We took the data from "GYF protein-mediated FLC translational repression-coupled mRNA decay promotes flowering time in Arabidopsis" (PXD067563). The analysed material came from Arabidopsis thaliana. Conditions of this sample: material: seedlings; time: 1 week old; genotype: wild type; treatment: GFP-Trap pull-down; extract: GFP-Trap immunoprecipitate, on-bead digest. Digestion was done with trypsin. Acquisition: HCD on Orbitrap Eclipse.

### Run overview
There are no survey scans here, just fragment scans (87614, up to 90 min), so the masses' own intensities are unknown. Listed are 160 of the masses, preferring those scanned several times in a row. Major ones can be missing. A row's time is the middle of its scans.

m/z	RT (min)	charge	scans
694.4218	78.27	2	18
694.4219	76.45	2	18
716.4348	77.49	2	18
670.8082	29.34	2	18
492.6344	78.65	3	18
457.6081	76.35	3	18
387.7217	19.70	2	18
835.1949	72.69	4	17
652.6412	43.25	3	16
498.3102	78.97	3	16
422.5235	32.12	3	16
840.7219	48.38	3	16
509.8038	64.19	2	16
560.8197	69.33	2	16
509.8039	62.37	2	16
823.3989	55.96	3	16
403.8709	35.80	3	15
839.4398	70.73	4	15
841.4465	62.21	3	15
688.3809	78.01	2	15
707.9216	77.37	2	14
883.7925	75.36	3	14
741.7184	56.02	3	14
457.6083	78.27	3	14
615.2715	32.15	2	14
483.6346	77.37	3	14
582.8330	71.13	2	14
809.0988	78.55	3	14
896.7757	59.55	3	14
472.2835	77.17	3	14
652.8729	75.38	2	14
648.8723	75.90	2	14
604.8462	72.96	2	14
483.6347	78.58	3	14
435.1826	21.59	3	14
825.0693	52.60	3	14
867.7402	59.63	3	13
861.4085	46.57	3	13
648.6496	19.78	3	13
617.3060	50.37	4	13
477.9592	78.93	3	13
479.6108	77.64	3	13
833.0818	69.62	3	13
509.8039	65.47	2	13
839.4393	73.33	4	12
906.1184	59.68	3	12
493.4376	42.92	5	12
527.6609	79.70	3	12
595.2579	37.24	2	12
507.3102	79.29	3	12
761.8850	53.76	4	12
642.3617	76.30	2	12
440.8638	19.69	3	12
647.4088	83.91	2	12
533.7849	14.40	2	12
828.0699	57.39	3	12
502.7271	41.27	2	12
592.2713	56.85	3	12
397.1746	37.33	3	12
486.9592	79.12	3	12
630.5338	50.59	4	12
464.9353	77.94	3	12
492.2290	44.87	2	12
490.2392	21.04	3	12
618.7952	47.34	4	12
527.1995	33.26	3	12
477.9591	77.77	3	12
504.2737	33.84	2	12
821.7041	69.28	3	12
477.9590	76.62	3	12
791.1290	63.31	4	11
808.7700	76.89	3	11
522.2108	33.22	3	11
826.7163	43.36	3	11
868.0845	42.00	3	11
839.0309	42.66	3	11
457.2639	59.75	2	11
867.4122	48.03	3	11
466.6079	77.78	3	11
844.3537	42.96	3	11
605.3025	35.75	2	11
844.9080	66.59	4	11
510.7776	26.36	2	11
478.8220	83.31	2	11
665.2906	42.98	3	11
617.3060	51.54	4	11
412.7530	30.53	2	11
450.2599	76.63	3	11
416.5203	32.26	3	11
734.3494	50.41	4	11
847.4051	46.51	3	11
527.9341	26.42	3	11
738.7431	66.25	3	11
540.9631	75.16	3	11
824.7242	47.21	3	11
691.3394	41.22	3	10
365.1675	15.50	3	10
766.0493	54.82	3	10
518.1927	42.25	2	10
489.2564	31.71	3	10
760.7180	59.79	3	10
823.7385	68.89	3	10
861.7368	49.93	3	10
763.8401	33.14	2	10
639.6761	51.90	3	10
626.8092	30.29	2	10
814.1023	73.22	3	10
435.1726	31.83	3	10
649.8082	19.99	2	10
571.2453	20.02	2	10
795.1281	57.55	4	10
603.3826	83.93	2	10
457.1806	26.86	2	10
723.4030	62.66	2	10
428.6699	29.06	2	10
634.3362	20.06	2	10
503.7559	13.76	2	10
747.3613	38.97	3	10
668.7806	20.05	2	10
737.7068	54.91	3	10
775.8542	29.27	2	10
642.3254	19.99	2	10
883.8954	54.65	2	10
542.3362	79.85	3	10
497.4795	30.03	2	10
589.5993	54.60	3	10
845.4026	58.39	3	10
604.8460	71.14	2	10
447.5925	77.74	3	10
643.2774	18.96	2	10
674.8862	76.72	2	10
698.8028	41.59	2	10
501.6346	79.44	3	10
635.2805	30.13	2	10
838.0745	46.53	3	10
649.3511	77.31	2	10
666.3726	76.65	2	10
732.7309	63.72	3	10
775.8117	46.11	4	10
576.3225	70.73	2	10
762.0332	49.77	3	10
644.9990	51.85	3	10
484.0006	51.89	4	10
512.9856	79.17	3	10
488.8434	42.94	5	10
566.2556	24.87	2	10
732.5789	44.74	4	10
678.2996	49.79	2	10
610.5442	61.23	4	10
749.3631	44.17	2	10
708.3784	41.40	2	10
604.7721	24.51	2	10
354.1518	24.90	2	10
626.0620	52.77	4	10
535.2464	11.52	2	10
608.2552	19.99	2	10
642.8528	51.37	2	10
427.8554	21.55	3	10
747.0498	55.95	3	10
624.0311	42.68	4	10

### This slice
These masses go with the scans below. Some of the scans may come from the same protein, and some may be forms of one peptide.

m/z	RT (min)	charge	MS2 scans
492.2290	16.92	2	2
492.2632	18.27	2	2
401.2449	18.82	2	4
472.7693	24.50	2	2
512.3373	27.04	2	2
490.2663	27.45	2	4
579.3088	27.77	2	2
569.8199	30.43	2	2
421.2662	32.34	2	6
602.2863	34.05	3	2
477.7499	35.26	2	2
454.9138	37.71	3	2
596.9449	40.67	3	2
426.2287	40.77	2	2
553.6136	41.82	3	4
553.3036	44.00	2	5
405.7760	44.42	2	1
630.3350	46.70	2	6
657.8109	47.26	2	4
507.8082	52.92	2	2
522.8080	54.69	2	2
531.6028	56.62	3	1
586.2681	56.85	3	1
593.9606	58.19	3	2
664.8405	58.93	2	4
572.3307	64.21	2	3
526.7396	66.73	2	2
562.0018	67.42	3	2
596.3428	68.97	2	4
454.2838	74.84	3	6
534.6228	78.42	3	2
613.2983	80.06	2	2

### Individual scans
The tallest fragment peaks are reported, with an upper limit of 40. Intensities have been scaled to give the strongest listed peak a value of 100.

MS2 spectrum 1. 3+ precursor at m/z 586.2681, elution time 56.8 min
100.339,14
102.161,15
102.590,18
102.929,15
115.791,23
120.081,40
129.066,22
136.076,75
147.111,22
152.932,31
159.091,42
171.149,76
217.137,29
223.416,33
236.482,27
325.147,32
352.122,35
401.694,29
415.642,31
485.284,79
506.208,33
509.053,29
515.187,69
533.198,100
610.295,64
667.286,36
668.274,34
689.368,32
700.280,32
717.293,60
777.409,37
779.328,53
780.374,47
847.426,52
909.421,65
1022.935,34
Sequence: no peptide assigned

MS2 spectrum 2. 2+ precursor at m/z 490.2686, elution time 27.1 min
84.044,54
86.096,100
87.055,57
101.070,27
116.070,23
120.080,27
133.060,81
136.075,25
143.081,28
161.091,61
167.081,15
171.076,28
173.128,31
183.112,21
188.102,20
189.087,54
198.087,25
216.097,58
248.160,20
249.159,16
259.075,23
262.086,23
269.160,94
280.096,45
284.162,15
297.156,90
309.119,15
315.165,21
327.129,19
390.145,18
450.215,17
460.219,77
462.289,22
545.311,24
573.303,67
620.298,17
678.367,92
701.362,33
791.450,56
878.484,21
Sequence: TSLSETLTK 99%
Annotated peaks: {"248.160": "y2", "462.289": "y4", "678.367": "y6", "791.450": "y7", "878.484": "y8", "189.087": "b2", "171.076": "b2-H2O", "284.162": "b3-H2O", "161.091": "a2", "84.044": "immonium E-H2O", "86.096": "immonium L/I"}

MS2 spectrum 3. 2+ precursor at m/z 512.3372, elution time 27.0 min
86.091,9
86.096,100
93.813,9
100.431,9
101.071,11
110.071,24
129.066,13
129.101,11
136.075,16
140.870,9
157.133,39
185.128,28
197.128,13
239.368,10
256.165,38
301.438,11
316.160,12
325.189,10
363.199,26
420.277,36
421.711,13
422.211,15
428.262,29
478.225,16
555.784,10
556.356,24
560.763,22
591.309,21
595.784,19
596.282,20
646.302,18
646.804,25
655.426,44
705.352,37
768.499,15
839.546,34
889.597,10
Sequence: AIAIVKPGVR 99%
Annotated peaks: {"428.262": "y4", "556.356": "y5", "655.426": "y6", "768.499": "y7", "839.546": "y8", "420.277": "y8++", "185.128": "b2", "256.165": "b3", "157.133": "a2", "86.096": "immonium L/I"}
Another precursor seems to contribute: AGLTAYNHNLDTSR, 3+, precursor 511.59. Ions: b2 129.066, y3 363.199, y4 478.225, y5 591.309, y6 705.352

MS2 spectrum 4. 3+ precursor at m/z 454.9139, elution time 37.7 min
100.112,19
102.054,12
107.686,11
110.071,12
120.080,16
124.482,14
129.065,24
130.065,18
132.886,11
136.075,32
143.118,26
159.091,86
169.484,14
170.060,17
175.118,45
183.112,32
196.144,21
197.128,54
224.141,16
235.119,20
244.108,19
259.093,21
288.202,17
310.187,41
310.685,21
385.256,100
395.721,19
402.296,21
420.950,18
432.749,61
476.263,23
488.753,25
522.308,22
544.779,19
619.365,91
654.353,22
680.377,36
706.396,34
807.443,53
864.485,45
Sequence: QLAGWTSPHPLR 99%
Annotated peaks: {"175.118": "y1", "288.202": "y2", "385.256": "y3", "522.308": "y4", "619.365": "y5", "310.187": "y5++", "706.396": "y6", "807.443": "y7", "488.753": "y8-NH3++", "224.141": "b2-H2O", "129.065": "internal-AG", "235.119": "internal-PH", "244.108": "internal-GW", "110.071": "immonium H", "159.091": "immonium W"}

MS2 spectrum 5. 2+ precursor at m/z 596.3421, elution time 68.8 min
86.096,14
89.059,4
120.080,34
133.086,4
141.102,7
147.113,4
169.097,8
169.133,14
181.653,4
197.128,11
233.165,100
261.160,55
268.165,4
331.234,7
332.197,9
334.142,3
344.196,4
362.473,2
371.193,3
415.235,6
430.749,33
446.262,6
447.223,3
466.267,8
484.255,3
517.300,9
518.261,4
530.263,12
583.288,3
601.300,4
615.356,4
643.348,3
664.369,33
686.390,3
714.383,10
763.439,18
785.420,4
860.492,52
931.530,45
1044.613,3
Sequence: FIAPVFADLAK 99%
Annotated peaks: {"147.113": "y1", "331.234": "y3", "446.262": "y4", "517.300": "y5", "664.369": "y6", "763.439": "y7", "860.492": "y8", "430.749": "y8++", "931.530": "y9", "466.267": "y9++", "1044.613": "y10", "261.160": "b2", "332.197": "b3", "233.165": "a2", "141.102": "internal-AP-CO", "169.097": "internal-AP", "169.133": "internal-PV-CO", "197.128": "internal-PV", "268.165": "internal-APV", "334.142": "internal-FAD", "344.196": "internal-PVF", "371.193": "internal-ADLA", "415.235": "internal-APVF", "447.223": "internal-FADL", "530.263": "internal-PVFAD", "643.348": "internal-PVFADL", "86.096": "immonium L/I", "120.080": "immonium F"}

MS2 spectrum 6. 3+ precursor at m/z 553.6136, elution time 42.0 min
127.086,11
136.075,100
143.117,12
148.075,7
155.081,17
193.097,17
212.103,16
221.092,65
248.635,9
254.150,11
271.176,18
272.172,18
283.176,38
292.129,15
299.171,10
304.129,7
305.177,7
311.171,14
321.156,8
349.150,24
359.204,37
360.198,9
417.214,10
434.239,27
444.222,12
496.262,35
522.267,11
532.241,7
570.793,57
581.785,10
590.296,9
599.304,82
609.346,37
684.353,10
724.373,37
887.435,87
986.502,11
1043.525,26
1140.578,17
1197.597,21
Sequence: YGAGIGPGVYDIHSPR 99%
Annotated peaks: {"272.172": "y2", "359.204": "y3", "496.262": "y4", "248.635": "y4++", "609.346": "y5", "305.177": "y5++", "724.373": "y6", "887.435": "y7", "444.222": "y7++", "986.502": "y8", "1043.525": "y9", "522.267": "y9++", "1140.578": "y10", "570.793": "y10++", "1197.597": "y11", "599.304": "y11++", "684.353": "y13++", "221.092": "b2", "292.129": "b3", "349.150": "b4", "590.296": "y11-H2O++", "193.097": "a2", "321.156": "a4", "127.086": "internal-GP-CO", "155.081": "internal-GP", "212.103": "internal-GPG", "254.150": "internal-PGV", "299.171": "internal-GAGI", "311.171": "internal-GPGV", "417.214": "internal-PGVY", "532.241": "internal-PGVYD", "136.075": "immonium Y"}

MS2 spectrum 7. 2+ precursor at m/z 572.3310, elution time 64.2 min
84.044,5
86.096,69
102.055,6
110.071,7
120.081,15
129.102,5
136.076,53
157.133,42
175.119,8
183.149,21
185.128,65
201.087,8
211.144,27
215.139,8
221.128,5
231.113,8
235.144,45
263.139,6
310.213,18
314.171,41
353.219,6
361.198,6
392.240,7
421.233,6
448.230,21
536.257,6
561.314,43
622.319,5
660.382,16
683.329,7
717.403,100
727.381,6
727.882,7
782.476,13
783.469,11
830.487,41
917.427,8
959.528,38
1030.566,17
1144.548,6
Sequence: LAELGVLSWR 99%
Annotated peaks: {"175.119": "y1", "361.198": "y2", "448.230": "y3", "561.314": "y4", "660.382": "y5", "717.403": "y6", "830.487": "y7", "959.528": "y8", "1030.566": "y9", "185.128": "b2", "314.171": "b3", "157.133": "a2", "201.087": "internal-AE", "84.044": "immonium E-H2O", "86.096": "immonium L/I", "102.055": "immonium E"}
Another precursor seems to contribute: YVPLVVQSFFDHHK, 3+, precursor 572.64. Ions: b2 263.139, y3 421.233, y4 536.257, y5 683.329, y7 917.427, y9 1144.548

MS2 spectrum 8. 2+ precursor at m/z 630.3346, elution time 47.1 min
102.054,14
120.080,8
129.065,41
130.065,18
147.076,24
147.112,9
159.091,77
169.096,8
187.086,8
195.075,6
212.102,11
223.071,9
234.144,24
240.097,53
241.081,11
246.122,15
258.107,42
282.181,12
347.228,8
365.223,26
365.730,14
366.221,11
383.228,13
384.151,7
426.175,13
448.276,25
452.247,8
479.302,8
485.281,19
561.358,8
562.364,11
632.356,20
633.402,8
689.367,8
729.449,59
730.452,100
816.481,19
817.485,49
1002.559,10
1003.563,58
Sequence: EQWSPALTISK 99%
Annotated peaks: {"147.112": "y1", "234.144": "y2", "347.228": "y3", "448.276": "y4", "561.358": "y5", "729.449": "y7", "816.481": "y8", "1002.559": "y9", "258.107": "b2", "240.097": "b2-H2O", "241.081": "b2-NH3", "426.175": "b3-H2O", "102.054": "a1", "169.096": "internal-PA", "282.181": "internal-PAL", "383.228": "internal-PALT", "159.091": "immonium W"}

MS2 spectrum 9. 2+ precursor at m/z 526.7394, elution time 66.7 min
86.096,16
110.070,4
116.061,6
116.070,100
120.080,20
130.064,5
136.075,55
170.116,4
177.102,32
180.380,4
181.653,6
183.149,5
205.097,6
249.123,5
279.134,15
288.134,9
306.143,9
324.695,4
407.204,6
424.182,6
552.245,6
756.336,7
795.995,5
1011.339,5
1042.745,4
Sequence: GFTFTGYYP 99%
Annotated peaks: {"116.070": "y1", "279.134": "y2", "205.097": "b2", "306.143": "b3", "288.134": "b3-H2O", "756.336": "b7-H2O", "177.102": "a2", "249.123": "internal-FT", "120.080": "immonium F", "136.075": "immonium Y"}

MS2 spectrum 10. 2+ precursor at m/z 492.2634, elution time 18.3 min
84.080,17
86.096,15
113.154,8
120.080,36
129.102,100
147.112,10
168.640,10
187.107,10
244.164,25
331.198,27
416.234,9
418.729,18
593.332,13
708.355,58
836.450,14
Sequence: FKDYVSPK 99%
Annotated peaks: {"147.112": "y1", "244.164": "y2", "331.198": "y3", "593.332": "y5", "708.355": "y6", "836.450": "y7", "418.729": "y7++", "129.102": "y1-H2O", "187.107": "internal-VS", "84.080": "immonium K-NH3", "120.080": "immonium F"}

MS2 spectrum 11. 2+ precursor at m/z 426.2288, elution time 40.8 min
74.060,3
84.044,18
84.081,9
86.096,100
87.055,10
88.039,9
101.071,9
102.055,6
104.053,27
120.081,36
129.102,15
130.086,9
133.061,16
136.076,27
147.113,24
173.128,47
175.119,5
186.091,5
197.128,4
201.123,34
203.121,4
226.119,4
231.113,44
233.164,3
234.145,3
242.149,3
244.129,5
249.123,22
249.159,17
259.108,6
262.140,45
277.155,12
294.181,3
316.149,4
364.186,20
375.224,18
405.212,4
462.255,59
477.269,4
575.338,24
Sequence: EFLSLDK 99%
Annotated peaks: {"147.113": "y1", "262.140": "y2", "375.224": "y3", "462.255": "y4", "575.338": "y5", "129.102": "y1-H2O", "130.086": "y1-NH3", "244.129": "y2-H2O", "259.108": "b2-H2O", "102.055": "a1", "249.123": "a2", "173.128": "internal-LS-CO", "201.123": "internal-LS", "316.149": "internal-SLD", "84.044": "immonium E-H2O", "84.081": "immonium K-NH3", "86.096": "immonium L/I", "88.039": "immonium D", "120.081": "immonium F"}

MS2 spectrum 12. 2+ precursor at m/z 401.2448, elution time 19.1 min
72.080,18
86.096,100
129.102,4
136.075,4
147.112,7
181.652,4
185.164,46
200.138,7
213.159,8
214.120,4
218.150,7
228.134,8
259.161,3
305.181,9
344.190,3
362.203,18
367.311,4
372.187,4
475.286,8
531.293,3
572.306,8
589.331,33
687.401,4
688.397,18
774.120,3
Sequence: IVNLGSAK 99%
Annotated peaks: {"147.112": "y1", "218.150": "y2", "305.181": "y3", "362.203": "y4", "475.286": "y5", "589.331": "y6", "688.397": "y7", "213.159": "b2", "129.102": "y1-H2O", "200.138": "y2-H2O", "344.190": "y4-H2O", "572.306": "y6-NH3", "185.164": "a2", "214.120": "internal-VN", "228.134": "internal-NL", "372.187": "internal-NLGS", "72.080": "immonium V", "86.096": "immonium L/I"}

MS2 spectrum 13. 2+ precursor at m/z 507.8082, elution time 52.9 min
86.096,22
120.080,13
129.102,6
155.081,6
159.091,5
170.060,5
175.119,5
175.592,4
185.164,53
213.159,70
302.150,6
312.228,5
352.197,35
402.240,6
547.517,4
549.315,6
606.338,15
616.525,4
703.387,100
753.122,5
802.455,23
Sequence: VIVPGFIGGR 99%
Annotated peaks: {"175.119": "y1", "549.315": "y5", "606.338": "y6", "703.387": "y7", "352.197": "y7++", "802.455": "y8", "213.159": "b2", "312.228": "b3", "185.164": "a2", "155.081": "internal-PG", "302.150": "internal-PGF", "86.096": "immonium L/I", "120.080": "immonium F"}

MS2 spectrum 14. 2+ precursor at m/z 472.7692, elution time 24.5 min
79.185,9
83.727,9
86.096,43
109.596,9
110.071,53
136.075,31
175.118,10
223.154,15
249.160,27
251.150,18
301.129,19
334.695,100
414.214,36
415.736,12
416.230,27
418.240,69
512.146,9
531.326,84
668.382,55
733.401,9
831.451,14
Sequence: IYHLGVSR 99%
Annotated peaks: {"175.118": "y1", "418.240": "y4", "531.326": "y5", "668.382": "y6", "334.695": "y6++", "831.451": "y7", "416.230": "y7++", "414.214": "b3", "249.160": "a2", "223.154": "internal-HL-CO", "251.150": "internal-HL", "301.129": "internal-YH", "86.096": "immonium L/I", "110.071": "immonium H", "136.075": "immonium Y"}

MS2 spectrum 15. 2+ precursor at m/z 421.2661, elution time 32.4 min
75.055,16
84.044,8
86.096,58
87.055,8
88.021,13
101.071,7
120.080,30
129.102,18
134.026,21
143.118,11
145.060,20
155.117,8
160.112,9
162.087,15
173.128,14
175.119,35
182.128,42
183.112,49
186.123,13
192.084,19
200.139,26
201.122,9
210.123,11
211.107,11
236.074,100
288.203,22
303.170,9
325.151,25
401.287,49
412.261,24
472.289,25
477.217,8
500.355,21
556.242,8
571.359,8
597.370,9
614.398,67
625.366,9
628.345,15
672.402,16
Sequence: QVNVLLR 99%
Annotated peaks: {"175.119": "y1", "288.203": "y2", "401.287": "y3", "500.355": "y4", "614.398": "y5", "597.370": "y5-NH3", "210.123": "b2-H2O", "211.107": "b2-NH3", "325.151": "b3-NH3", "101.071": "a1", "200.139": "a2", "412.261": "p-H2O++", "84.044": "immonium Q-NH3", "86.096": "immonium L/I", "87.055": "immonium N"}

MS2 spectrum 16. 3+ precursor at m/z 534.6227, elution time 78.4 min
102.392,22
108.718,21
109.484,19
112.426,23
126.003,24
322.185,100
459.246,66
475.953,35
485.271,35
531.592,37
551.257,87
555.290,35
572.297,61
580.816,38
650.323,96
Sequence: LSIEEIPGIVNDFR 90%
Annotated peaks: {"322.185": "y2", "551.257": "y4", "650.323": "y5", "459.246": "y8++", "572.297": "b5"}

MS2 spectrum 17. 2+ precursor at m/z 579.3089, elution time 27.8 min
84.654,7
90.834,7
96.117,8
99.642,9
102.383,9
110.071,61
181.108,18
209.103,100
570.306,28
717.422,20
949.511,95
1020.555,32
Sequence: HATMSGLSVVR 90%
Annotated peaks: {"717.422": "y7", "949.511": "y9", "1020.555": "y10", "209.103": "b2", "181.108": "a2", "570.306": "p-H2O++", "110.071": "immonium H"}

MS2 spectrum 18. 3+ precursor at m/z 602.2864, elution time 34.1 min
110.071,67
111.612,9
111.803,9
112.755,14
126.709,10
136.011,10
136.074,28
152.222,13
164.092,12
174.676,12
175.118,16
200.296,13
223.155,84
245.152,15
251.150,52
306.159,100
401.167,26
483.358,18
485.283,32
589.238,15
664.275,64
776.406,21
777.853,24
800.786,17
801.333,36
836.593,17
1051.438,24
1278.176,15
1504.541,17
Sequence: HIVQLYSYHGGEDMR 90%
Annotated peaks: {"175.118": "y1", "306.159": "y2", "664.275": "y6", "801.333": "y7", "401.167": "y7++", "1051.438": "y9", "777.853": "y13++", "251.150": "b2", "589.238": "y5-H2O", "223.155": "a2", "110.071": "immonium H", "136.074": "immonium Y"}

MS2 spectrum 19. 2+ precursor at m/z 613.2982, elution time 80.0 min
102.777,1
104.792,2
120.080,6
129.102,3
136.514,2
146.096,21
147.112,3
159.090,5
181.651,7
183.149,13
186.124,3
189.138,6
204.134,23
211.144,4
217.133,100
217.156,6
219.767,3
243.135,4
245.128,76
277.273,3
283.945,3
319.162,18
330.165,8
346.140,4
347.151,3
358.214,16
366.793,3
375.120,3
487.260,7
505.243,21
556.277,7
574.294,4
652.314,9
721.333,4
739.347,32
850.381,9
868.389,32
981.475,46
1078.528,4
Sequence: [Delta:H(2)C(2)]-FALESFWDGK 55% or another sequence or form 45%
Annotated peaks: {"147.112": "y1", "204.134": "y2", "319.162": "y3", "505.243": "y4", "652.314": "y5", "739.347": "y6", "868.389": "y7", "981.475": "y8", "245.128": "b2", "358.214": "b3", "487.260": "b4", "574.294": "b5", "129.102": "y1-H2O", "186.124": "y2-H2O", "721.333": "y6-H2O", "850.381": "y7-H2O", "556.277": "b5-H2O", "146.096": "a1", "217.133": "a2", "243.135": "internal-LE", "330.165": "internal-LES", "120.080": "immonium F", "159.090": "immonium W"}

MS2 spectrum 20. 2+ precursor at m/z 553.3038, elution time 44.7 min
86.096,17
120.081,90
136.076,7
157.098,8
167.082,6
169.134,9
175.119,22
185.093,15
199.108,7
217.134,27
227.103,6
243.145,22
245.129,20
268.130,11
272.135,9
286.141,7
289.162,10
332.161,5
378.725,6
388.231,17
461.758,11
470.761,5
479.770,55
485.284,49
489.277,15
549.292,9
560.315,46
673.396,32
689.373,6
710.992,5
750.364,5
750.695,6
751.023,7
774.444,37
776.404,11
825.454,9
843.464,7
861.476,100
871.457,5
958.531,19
Sequence: FPSTLANLSR 99%
Annotated peaks: {"175.119": "y1", "489.277": "y4", "560.315": "y5", "673.396": "y6", "774.444": "y7", "861.476": "y8", "958.531": "y9", "479.770": "y9++", "245.129": "b2", "332.161": "b3", "378.725": "y7-H2O++", "843.464": "y8-H2O", "470.761": "y9-H2O++", "217.134": "a2", "157.098": "internal-PS-CO", "167.082": "internal-PS-H2O", "185.093": "internal-PS", "268.130": "internal-PST-H2O", "286.141": "internal-PST", "86.096": "immonium L/I", "120.081": "immonium F"}

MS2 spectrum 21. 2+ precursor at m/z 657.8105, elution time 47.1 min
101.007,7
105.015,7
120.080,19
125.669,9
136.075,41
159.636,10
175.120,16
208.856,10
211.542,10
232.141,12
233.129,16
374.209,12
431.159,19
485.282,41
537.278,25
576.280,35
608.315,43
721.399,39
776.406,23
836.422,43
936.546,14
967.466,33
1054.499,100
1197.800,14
Sequence: YPSMDLAYAAGR 99%
Annotated peaks: {"175.120": "y1", "232.141": "y2", "537.278": "y5", "608.315": "y6", "721.399": "y7", "836.422": "y8", "967.466": "y9", "1054.499": "y10", "576.280": "y11++", "233.129": "a2", "431.159": "internal-PSMD", "136.075": "immonium Y"}

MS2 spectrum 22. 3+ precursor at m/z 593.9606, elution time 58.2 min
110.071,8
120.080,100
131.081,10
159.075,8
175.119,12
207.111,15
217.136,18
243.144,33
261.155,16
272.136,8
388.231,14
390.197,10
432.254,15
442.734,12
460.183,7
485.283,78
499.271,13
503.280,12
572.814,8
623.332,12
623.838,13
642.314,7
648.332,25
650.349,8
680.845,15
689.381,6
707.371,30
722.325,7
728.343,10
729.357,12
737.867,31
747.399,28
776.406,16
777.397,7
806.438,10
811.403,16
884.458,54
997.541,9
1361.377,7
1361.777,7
Sequence: ASFNDTFIHVTDLSGR 99%
Annotated peaks: {"175.119": "y1", "432.254": "y4", "648.332": "y6", "747.399": "y7", "884.458": "y8", "442.734": "y8++", "997.541": "y9", "499.271": "y9++", "572.814": "y10++", "623.332": "y11++", "680.845": "y12++", "737.867": "y13++", "811.403": "y14++", "159.075": "b2", "729.357": "y13-NH3++", "131.081": "a2", "110.071": "immonium H", "120.080": "immonium F", "623.838": "y11++ isotope"}

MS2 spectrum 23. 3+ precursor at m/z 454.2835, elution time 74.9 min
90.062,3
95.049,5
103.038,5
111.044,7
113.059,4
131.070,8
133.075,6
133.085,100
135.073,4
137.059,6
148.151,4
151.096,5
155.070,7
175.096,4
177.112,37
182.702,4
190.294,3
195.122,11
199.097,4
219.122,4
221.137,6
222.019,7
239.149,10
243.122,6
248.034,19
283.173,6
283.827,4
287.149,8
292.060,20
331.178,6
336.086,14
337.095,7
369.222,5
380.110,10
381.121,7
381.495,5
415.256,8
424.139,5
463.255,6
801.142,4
Sequence: unknown

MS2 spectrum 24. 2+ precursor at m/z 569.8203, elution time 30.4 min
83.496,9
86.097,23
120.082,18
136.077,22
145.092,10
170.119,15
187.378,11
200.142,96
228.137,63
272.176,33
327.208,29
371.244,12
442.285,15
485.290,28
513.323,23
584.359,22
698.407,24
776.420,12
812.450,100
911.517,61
Sequence: NLVNNAAAVPR 99%
Annotated peaks: {"272.176": "y2", "371.244": "y3", "442.285": "y4", "513.323": "y5", "584.359": "y6", "698.407": "y7", "812.450": "y8", "911.517": "y9", "228.137": "b2", "327.208": "b3", "200.142": "a2", "86.097": "immonium L/I"}

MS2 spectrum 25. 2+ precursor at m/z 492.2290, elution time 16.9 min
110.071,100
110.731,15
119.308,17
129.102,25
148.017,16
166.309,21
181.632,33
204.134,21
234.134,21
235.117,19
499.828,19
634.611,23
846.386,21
Sequence: HPNWNMGK 75% or another sequence or form 25%
Annotated peaks: {"204.134": "y2", "846.386": "y7", "235.117": "b2", "129.102": "y1-H2O", "110.071": "immonium H"}

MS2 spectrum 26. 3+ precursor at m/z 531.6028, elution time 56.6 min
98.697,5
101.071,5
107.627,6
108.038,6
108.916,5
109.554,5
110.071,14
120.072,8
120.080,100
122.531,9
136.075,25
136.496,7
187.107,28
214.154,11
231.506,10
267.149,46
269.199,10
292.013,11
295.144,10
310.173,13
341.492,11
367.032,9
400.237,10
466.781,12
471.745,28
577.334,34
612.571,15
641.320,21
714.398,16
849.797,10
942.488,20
Sequence: FFQLDPMHPAVYK 90%
Annotated peaks: {"310.173": "y2", "577.334": "y5", "714.398": "y6", "942.488": "y8", "471.745": "y8++", "295.144": "b2", "641.320": "y11-NH3++", "267.149": "a2", "101.071": "immonium Q", "110.071": "immonium H", "120.080": "immonium F", "136.075": "immonium Y"}

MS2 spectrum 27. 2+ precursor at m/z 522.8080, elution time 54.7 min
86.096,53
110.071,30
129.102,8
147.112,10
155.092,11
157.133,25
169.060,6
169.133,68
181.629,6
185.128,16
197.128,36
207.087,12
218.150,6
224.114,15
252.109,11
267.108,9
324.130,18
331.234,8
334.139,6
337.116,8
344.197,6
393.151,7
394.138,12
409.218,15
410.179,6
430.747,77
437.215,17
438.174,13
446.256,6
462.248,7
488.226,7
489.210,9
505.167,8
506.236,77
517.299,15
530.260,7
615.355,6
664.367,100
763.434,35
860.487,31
Against scan 5, the neutral mass is about 147.07 Da lighter. The peaks in common include that scan's y1, y3, y4, y5, y6, y7, y8 and y8++. Shifted by that mass: that scan's b3 to 185.128 (b2 here).
Sequence: IAPVFADLAK 99%
Annotated peaks: {"147.112": "y1", "218.150": "y2", "331.234": "y3", "446.256": "y4", "517.299": "y5", "664.367": "y6", "763.434": "y7", "860.487": "y8", "430.747": "y8++", "185.128": "b2", "129.102": "y1-H2O", "157.133": "a2", "169.133": "internal-PV-CO", "197.128": "internal-PV", "334.139": "internal-FAD", "344.197": "internal-PVF", "530.260": "internal-PVFAD", "86.096": "immonium L/I"}

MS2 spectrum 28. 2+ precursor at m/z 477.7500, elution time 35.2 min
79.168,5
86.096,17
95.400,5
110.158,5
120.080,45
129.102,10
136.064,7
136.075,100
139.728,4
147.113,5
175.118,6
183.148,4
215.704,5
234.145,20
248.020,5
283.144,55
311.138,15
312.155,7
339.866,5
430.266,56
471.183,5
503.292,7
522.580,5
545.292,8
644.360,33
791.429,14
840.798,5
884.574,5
Sequence: YFVDPVSK 99%
Annotated peaks: {"147.113": "y1", "234.145": "y2", "430.266": "y4", "545.292": "y5", "644.360": "y6", "791.429": "y7", "311.138": "b2", "129.102": "y1-H2O", "283.144": "a2", "312.155": "internal-VDP", "120.080": "immonium F", "136.075": "immonium Y"}

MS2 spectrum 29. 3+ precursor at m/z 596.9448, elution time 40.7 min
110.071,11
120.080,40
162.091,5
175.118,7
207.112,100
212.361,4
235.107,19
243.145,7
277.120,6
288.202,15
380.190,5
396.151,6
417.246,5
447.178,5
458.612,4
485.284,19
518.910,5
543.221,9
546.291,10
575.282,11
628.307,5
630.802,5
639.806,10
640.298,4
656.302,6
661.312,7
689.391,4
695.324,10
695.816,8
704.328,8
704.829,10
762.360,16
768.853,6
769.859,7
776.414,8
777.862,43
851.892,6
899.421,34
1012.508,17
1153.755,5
Sequence: SFFEEHLHTDEEIR 99%
Annotated peaks: {"175.118": "y1", "288.202": "y2", "417.246": "y3", "546.291": "y4", "661.312": "y5", "762.360": "y6", "899.421": "y7", "1012.508": "y8", "575.282": "y9++", "639.806": "y10++", "704.328": "y11++", "777.862": "y12++", "518.910": "y12+++", "235.107": "b2", "630.802": "y10-H2O++", "695.324": "y11-H2O++", "695.816": "y11-NH3++", "768.853": "y12-H2O++", "207.112": "a2", "277.120": "internal-FE", "380.190": "internal-EHL", "396.151": "internal-EEH", "543.221": "internal-FEEH", "110.071": "immonium H", "120.080": "immonium F", "704.829": "y11++ isotope"}

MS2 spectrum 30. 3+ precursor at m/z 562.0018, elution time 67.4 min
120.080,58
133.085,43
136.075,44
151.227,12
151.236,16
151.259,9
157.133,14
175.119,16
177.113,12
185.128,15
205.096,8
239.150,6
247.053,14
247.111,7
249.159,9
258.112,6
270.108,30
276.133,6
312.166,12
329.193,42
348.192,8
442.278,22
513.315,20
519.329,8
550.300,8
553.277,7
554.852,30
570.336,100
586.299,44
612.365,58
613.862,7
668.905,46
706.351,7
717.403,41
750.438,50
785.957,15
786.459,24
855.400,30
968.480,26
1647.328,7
Sequence: LAYLDAAAIAGLRPLR 90%
Annotated peaks: {"175.119": "y1", "519.329": "y10++", "554.852": "y11++", "612.365": "y12++", "668.905": "y13++", "750.438": "y14++", "785.957": "y15++", "185.128": "b2", "348.192": "b3", "157.133": "a2", "136.075": "immonium Y", "786.459": "y15++ isotope"}
Another precursor seems to contribute: KDWGVPGDLFGALPGR, 3+, precursor 562.30. Ions: y3 329.193, y4 442.278, y5 513.315, y6 570.336, b5 586.299, y7 717.403, b8 855.400, b9 968.480

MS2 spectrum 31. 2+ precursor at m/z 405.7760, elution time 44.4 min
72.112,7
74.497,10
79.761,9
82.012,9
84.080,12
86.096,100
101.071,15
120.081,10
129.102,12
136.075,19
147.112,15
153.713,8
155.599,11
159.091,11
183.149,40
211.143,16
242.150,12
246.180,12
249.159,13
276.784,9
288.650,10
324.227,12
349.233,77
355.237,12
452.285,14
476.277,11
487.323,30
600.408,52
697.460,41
Sequence: IPLLQVK 45% or LPIIQVK 45%
Annotated peaks (top candidate): {"147.112": "y1", "246.180": "y2", "487.323": "y4", "600.408": "y5", "697.460": "y6", "349.233": "y6++", "211.143": "b2", "324.227": "b3", "129.102": "y1-H2O", "183.149": "a2", "242.150": "internal-LQ", "452.285": "internal-PLLQ", "84.080": "immonium K-NH3", "86.096": "immonium L/I", "101.071": "immonium Q"}

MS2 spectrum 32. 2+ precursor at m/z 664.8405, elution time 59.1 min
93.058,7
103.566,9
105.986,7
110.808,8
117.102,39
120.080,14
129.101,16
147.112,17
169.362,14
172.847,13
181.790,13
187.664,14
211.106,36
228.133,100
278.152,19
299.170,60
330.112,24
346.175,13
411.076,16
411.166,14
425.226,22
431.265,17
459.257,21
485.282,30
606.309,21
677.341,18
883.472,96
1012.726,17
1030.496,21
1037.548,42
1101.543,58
Sequence: VQAM[Oxidation]PTFIFMK 99%
Annotated peaks: {"147.112": "y1", "278.152": "y2", "883.472": "y7", "1101.543": "y9", "228.133": "b2", "299.170": "b3", "129.101": "y1-H2O", "1037.548": "y9-CH4SO", "211.106": "b2-NH3", "346.175": "internal-PTF", "459.257": "internal-PTFI", "120.080": "immonium F"}

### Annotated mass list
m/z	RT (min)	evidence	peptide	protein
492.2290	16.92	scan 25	HPNWNMGK (uncertain)	DXR, if the peptide is right
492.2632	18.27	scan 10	FKDYVSPK	RFS5
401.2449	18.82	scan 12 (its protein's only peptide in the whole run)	IVNLGSAK	At1g07170 (rests on one peptide)
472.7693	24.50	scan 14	IYHLGVSR	UPP
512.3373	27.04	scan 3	AIAIVKPGVR	MAP1A
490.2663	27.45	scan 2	TSLSETLTK	HSR201 like protein (Q0WLD8)
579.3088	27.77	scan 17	HATMSGLSVVR	MAP1A
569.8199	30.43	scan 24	NLVNNAAAVPR	BXL1
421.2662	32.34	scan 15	QVNVLLR	LYSA2 (or a close relative)
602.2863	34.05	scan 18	HIVQLYSYHGGEDMR	TPL (or a close relative)
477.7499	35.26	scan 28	YFVDPVSK	CHLH
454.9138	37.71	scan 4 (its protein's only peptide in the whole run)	QLAGWTSPHPLR	CNX1 (rests on one peptide)
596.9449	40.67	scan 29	SFFEEHLHTDEEIR	ARD3 (or a close relative)
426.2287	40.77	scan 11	EFLSLDK	ARD3
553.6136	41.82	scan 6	YGAGIGPGVYDIHSPR	MS1 (or a close relative)
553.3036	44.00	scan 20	FPSTLANLSR	PAP13
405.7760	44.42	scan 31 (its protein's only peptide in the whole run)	IPLLQVK (I or L uncertain)	RPA2B (rests on one peptide)
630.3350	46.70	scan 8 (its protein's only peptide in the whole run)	EQWSPALTISK	UBC28 (or a close relative) (rests on one peptide)
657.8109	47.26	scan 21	YPSMDLAYAAGR	DXR
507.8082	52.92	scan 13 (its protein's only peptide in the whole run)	VIVPGFIGGR	NIA1 (rests on one peptide)
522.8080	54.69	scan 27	IAPVFADLAK	TRX3
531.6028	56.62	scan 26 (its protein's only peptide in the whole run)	FFQLDPMHPAVYK	Translation initiation factor eIF2B subunit delta (A0A654G655) (rests on one peptide)
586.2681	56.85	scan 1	unknown	-
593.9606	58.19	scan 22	ASFNDTFIHVTDLSGR	RPS14A (or a close relative)
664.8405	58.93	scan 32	VQAM[Oxidation]PTFIFMK	TRX3
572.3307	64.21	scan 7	LAELGVLSWR	ARD3 (or a close relative)
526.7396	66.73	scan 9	GFTFTGYYP	Mitochondrial ATP synthase subunit G protein (A0A5S9XWZ1)
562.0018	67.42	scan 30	LAYLDAAAIAGLRPLR	HSP70-16
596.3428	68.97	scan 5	FIAPVFADLAK	TRX3
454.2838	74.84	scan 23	unknown	-
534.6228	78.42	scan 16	LSIEEIPGIVNDFR	OPR2
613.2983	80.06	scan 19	[Delta:H(2)C(2)]-FALESFWDGK (uncertain)	MS1 (or a close relative), if the peptide is right

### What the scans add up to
- Scans 3 and 17: 2 peptides of Methionine aminopeptidase 1A (MAP1A, Q9SLN5). These scans cover residues 270-279 and 290-300 of its 398 residues.
- Scans 5, 27 and 32: 3 peptides of Thioredoxin H3 (TRX3, Q42403). These scans cover residues 44-54 and 78-88 of its 118 residues.
- Scans 7, 11 and 29: 3 peptides of Acireductone dioxygenase 3 (ARD3, Q8W108). These scans cover residues 35-51 and 94-107 of its 199 residues. 2 of the peptides could also come from a close relative.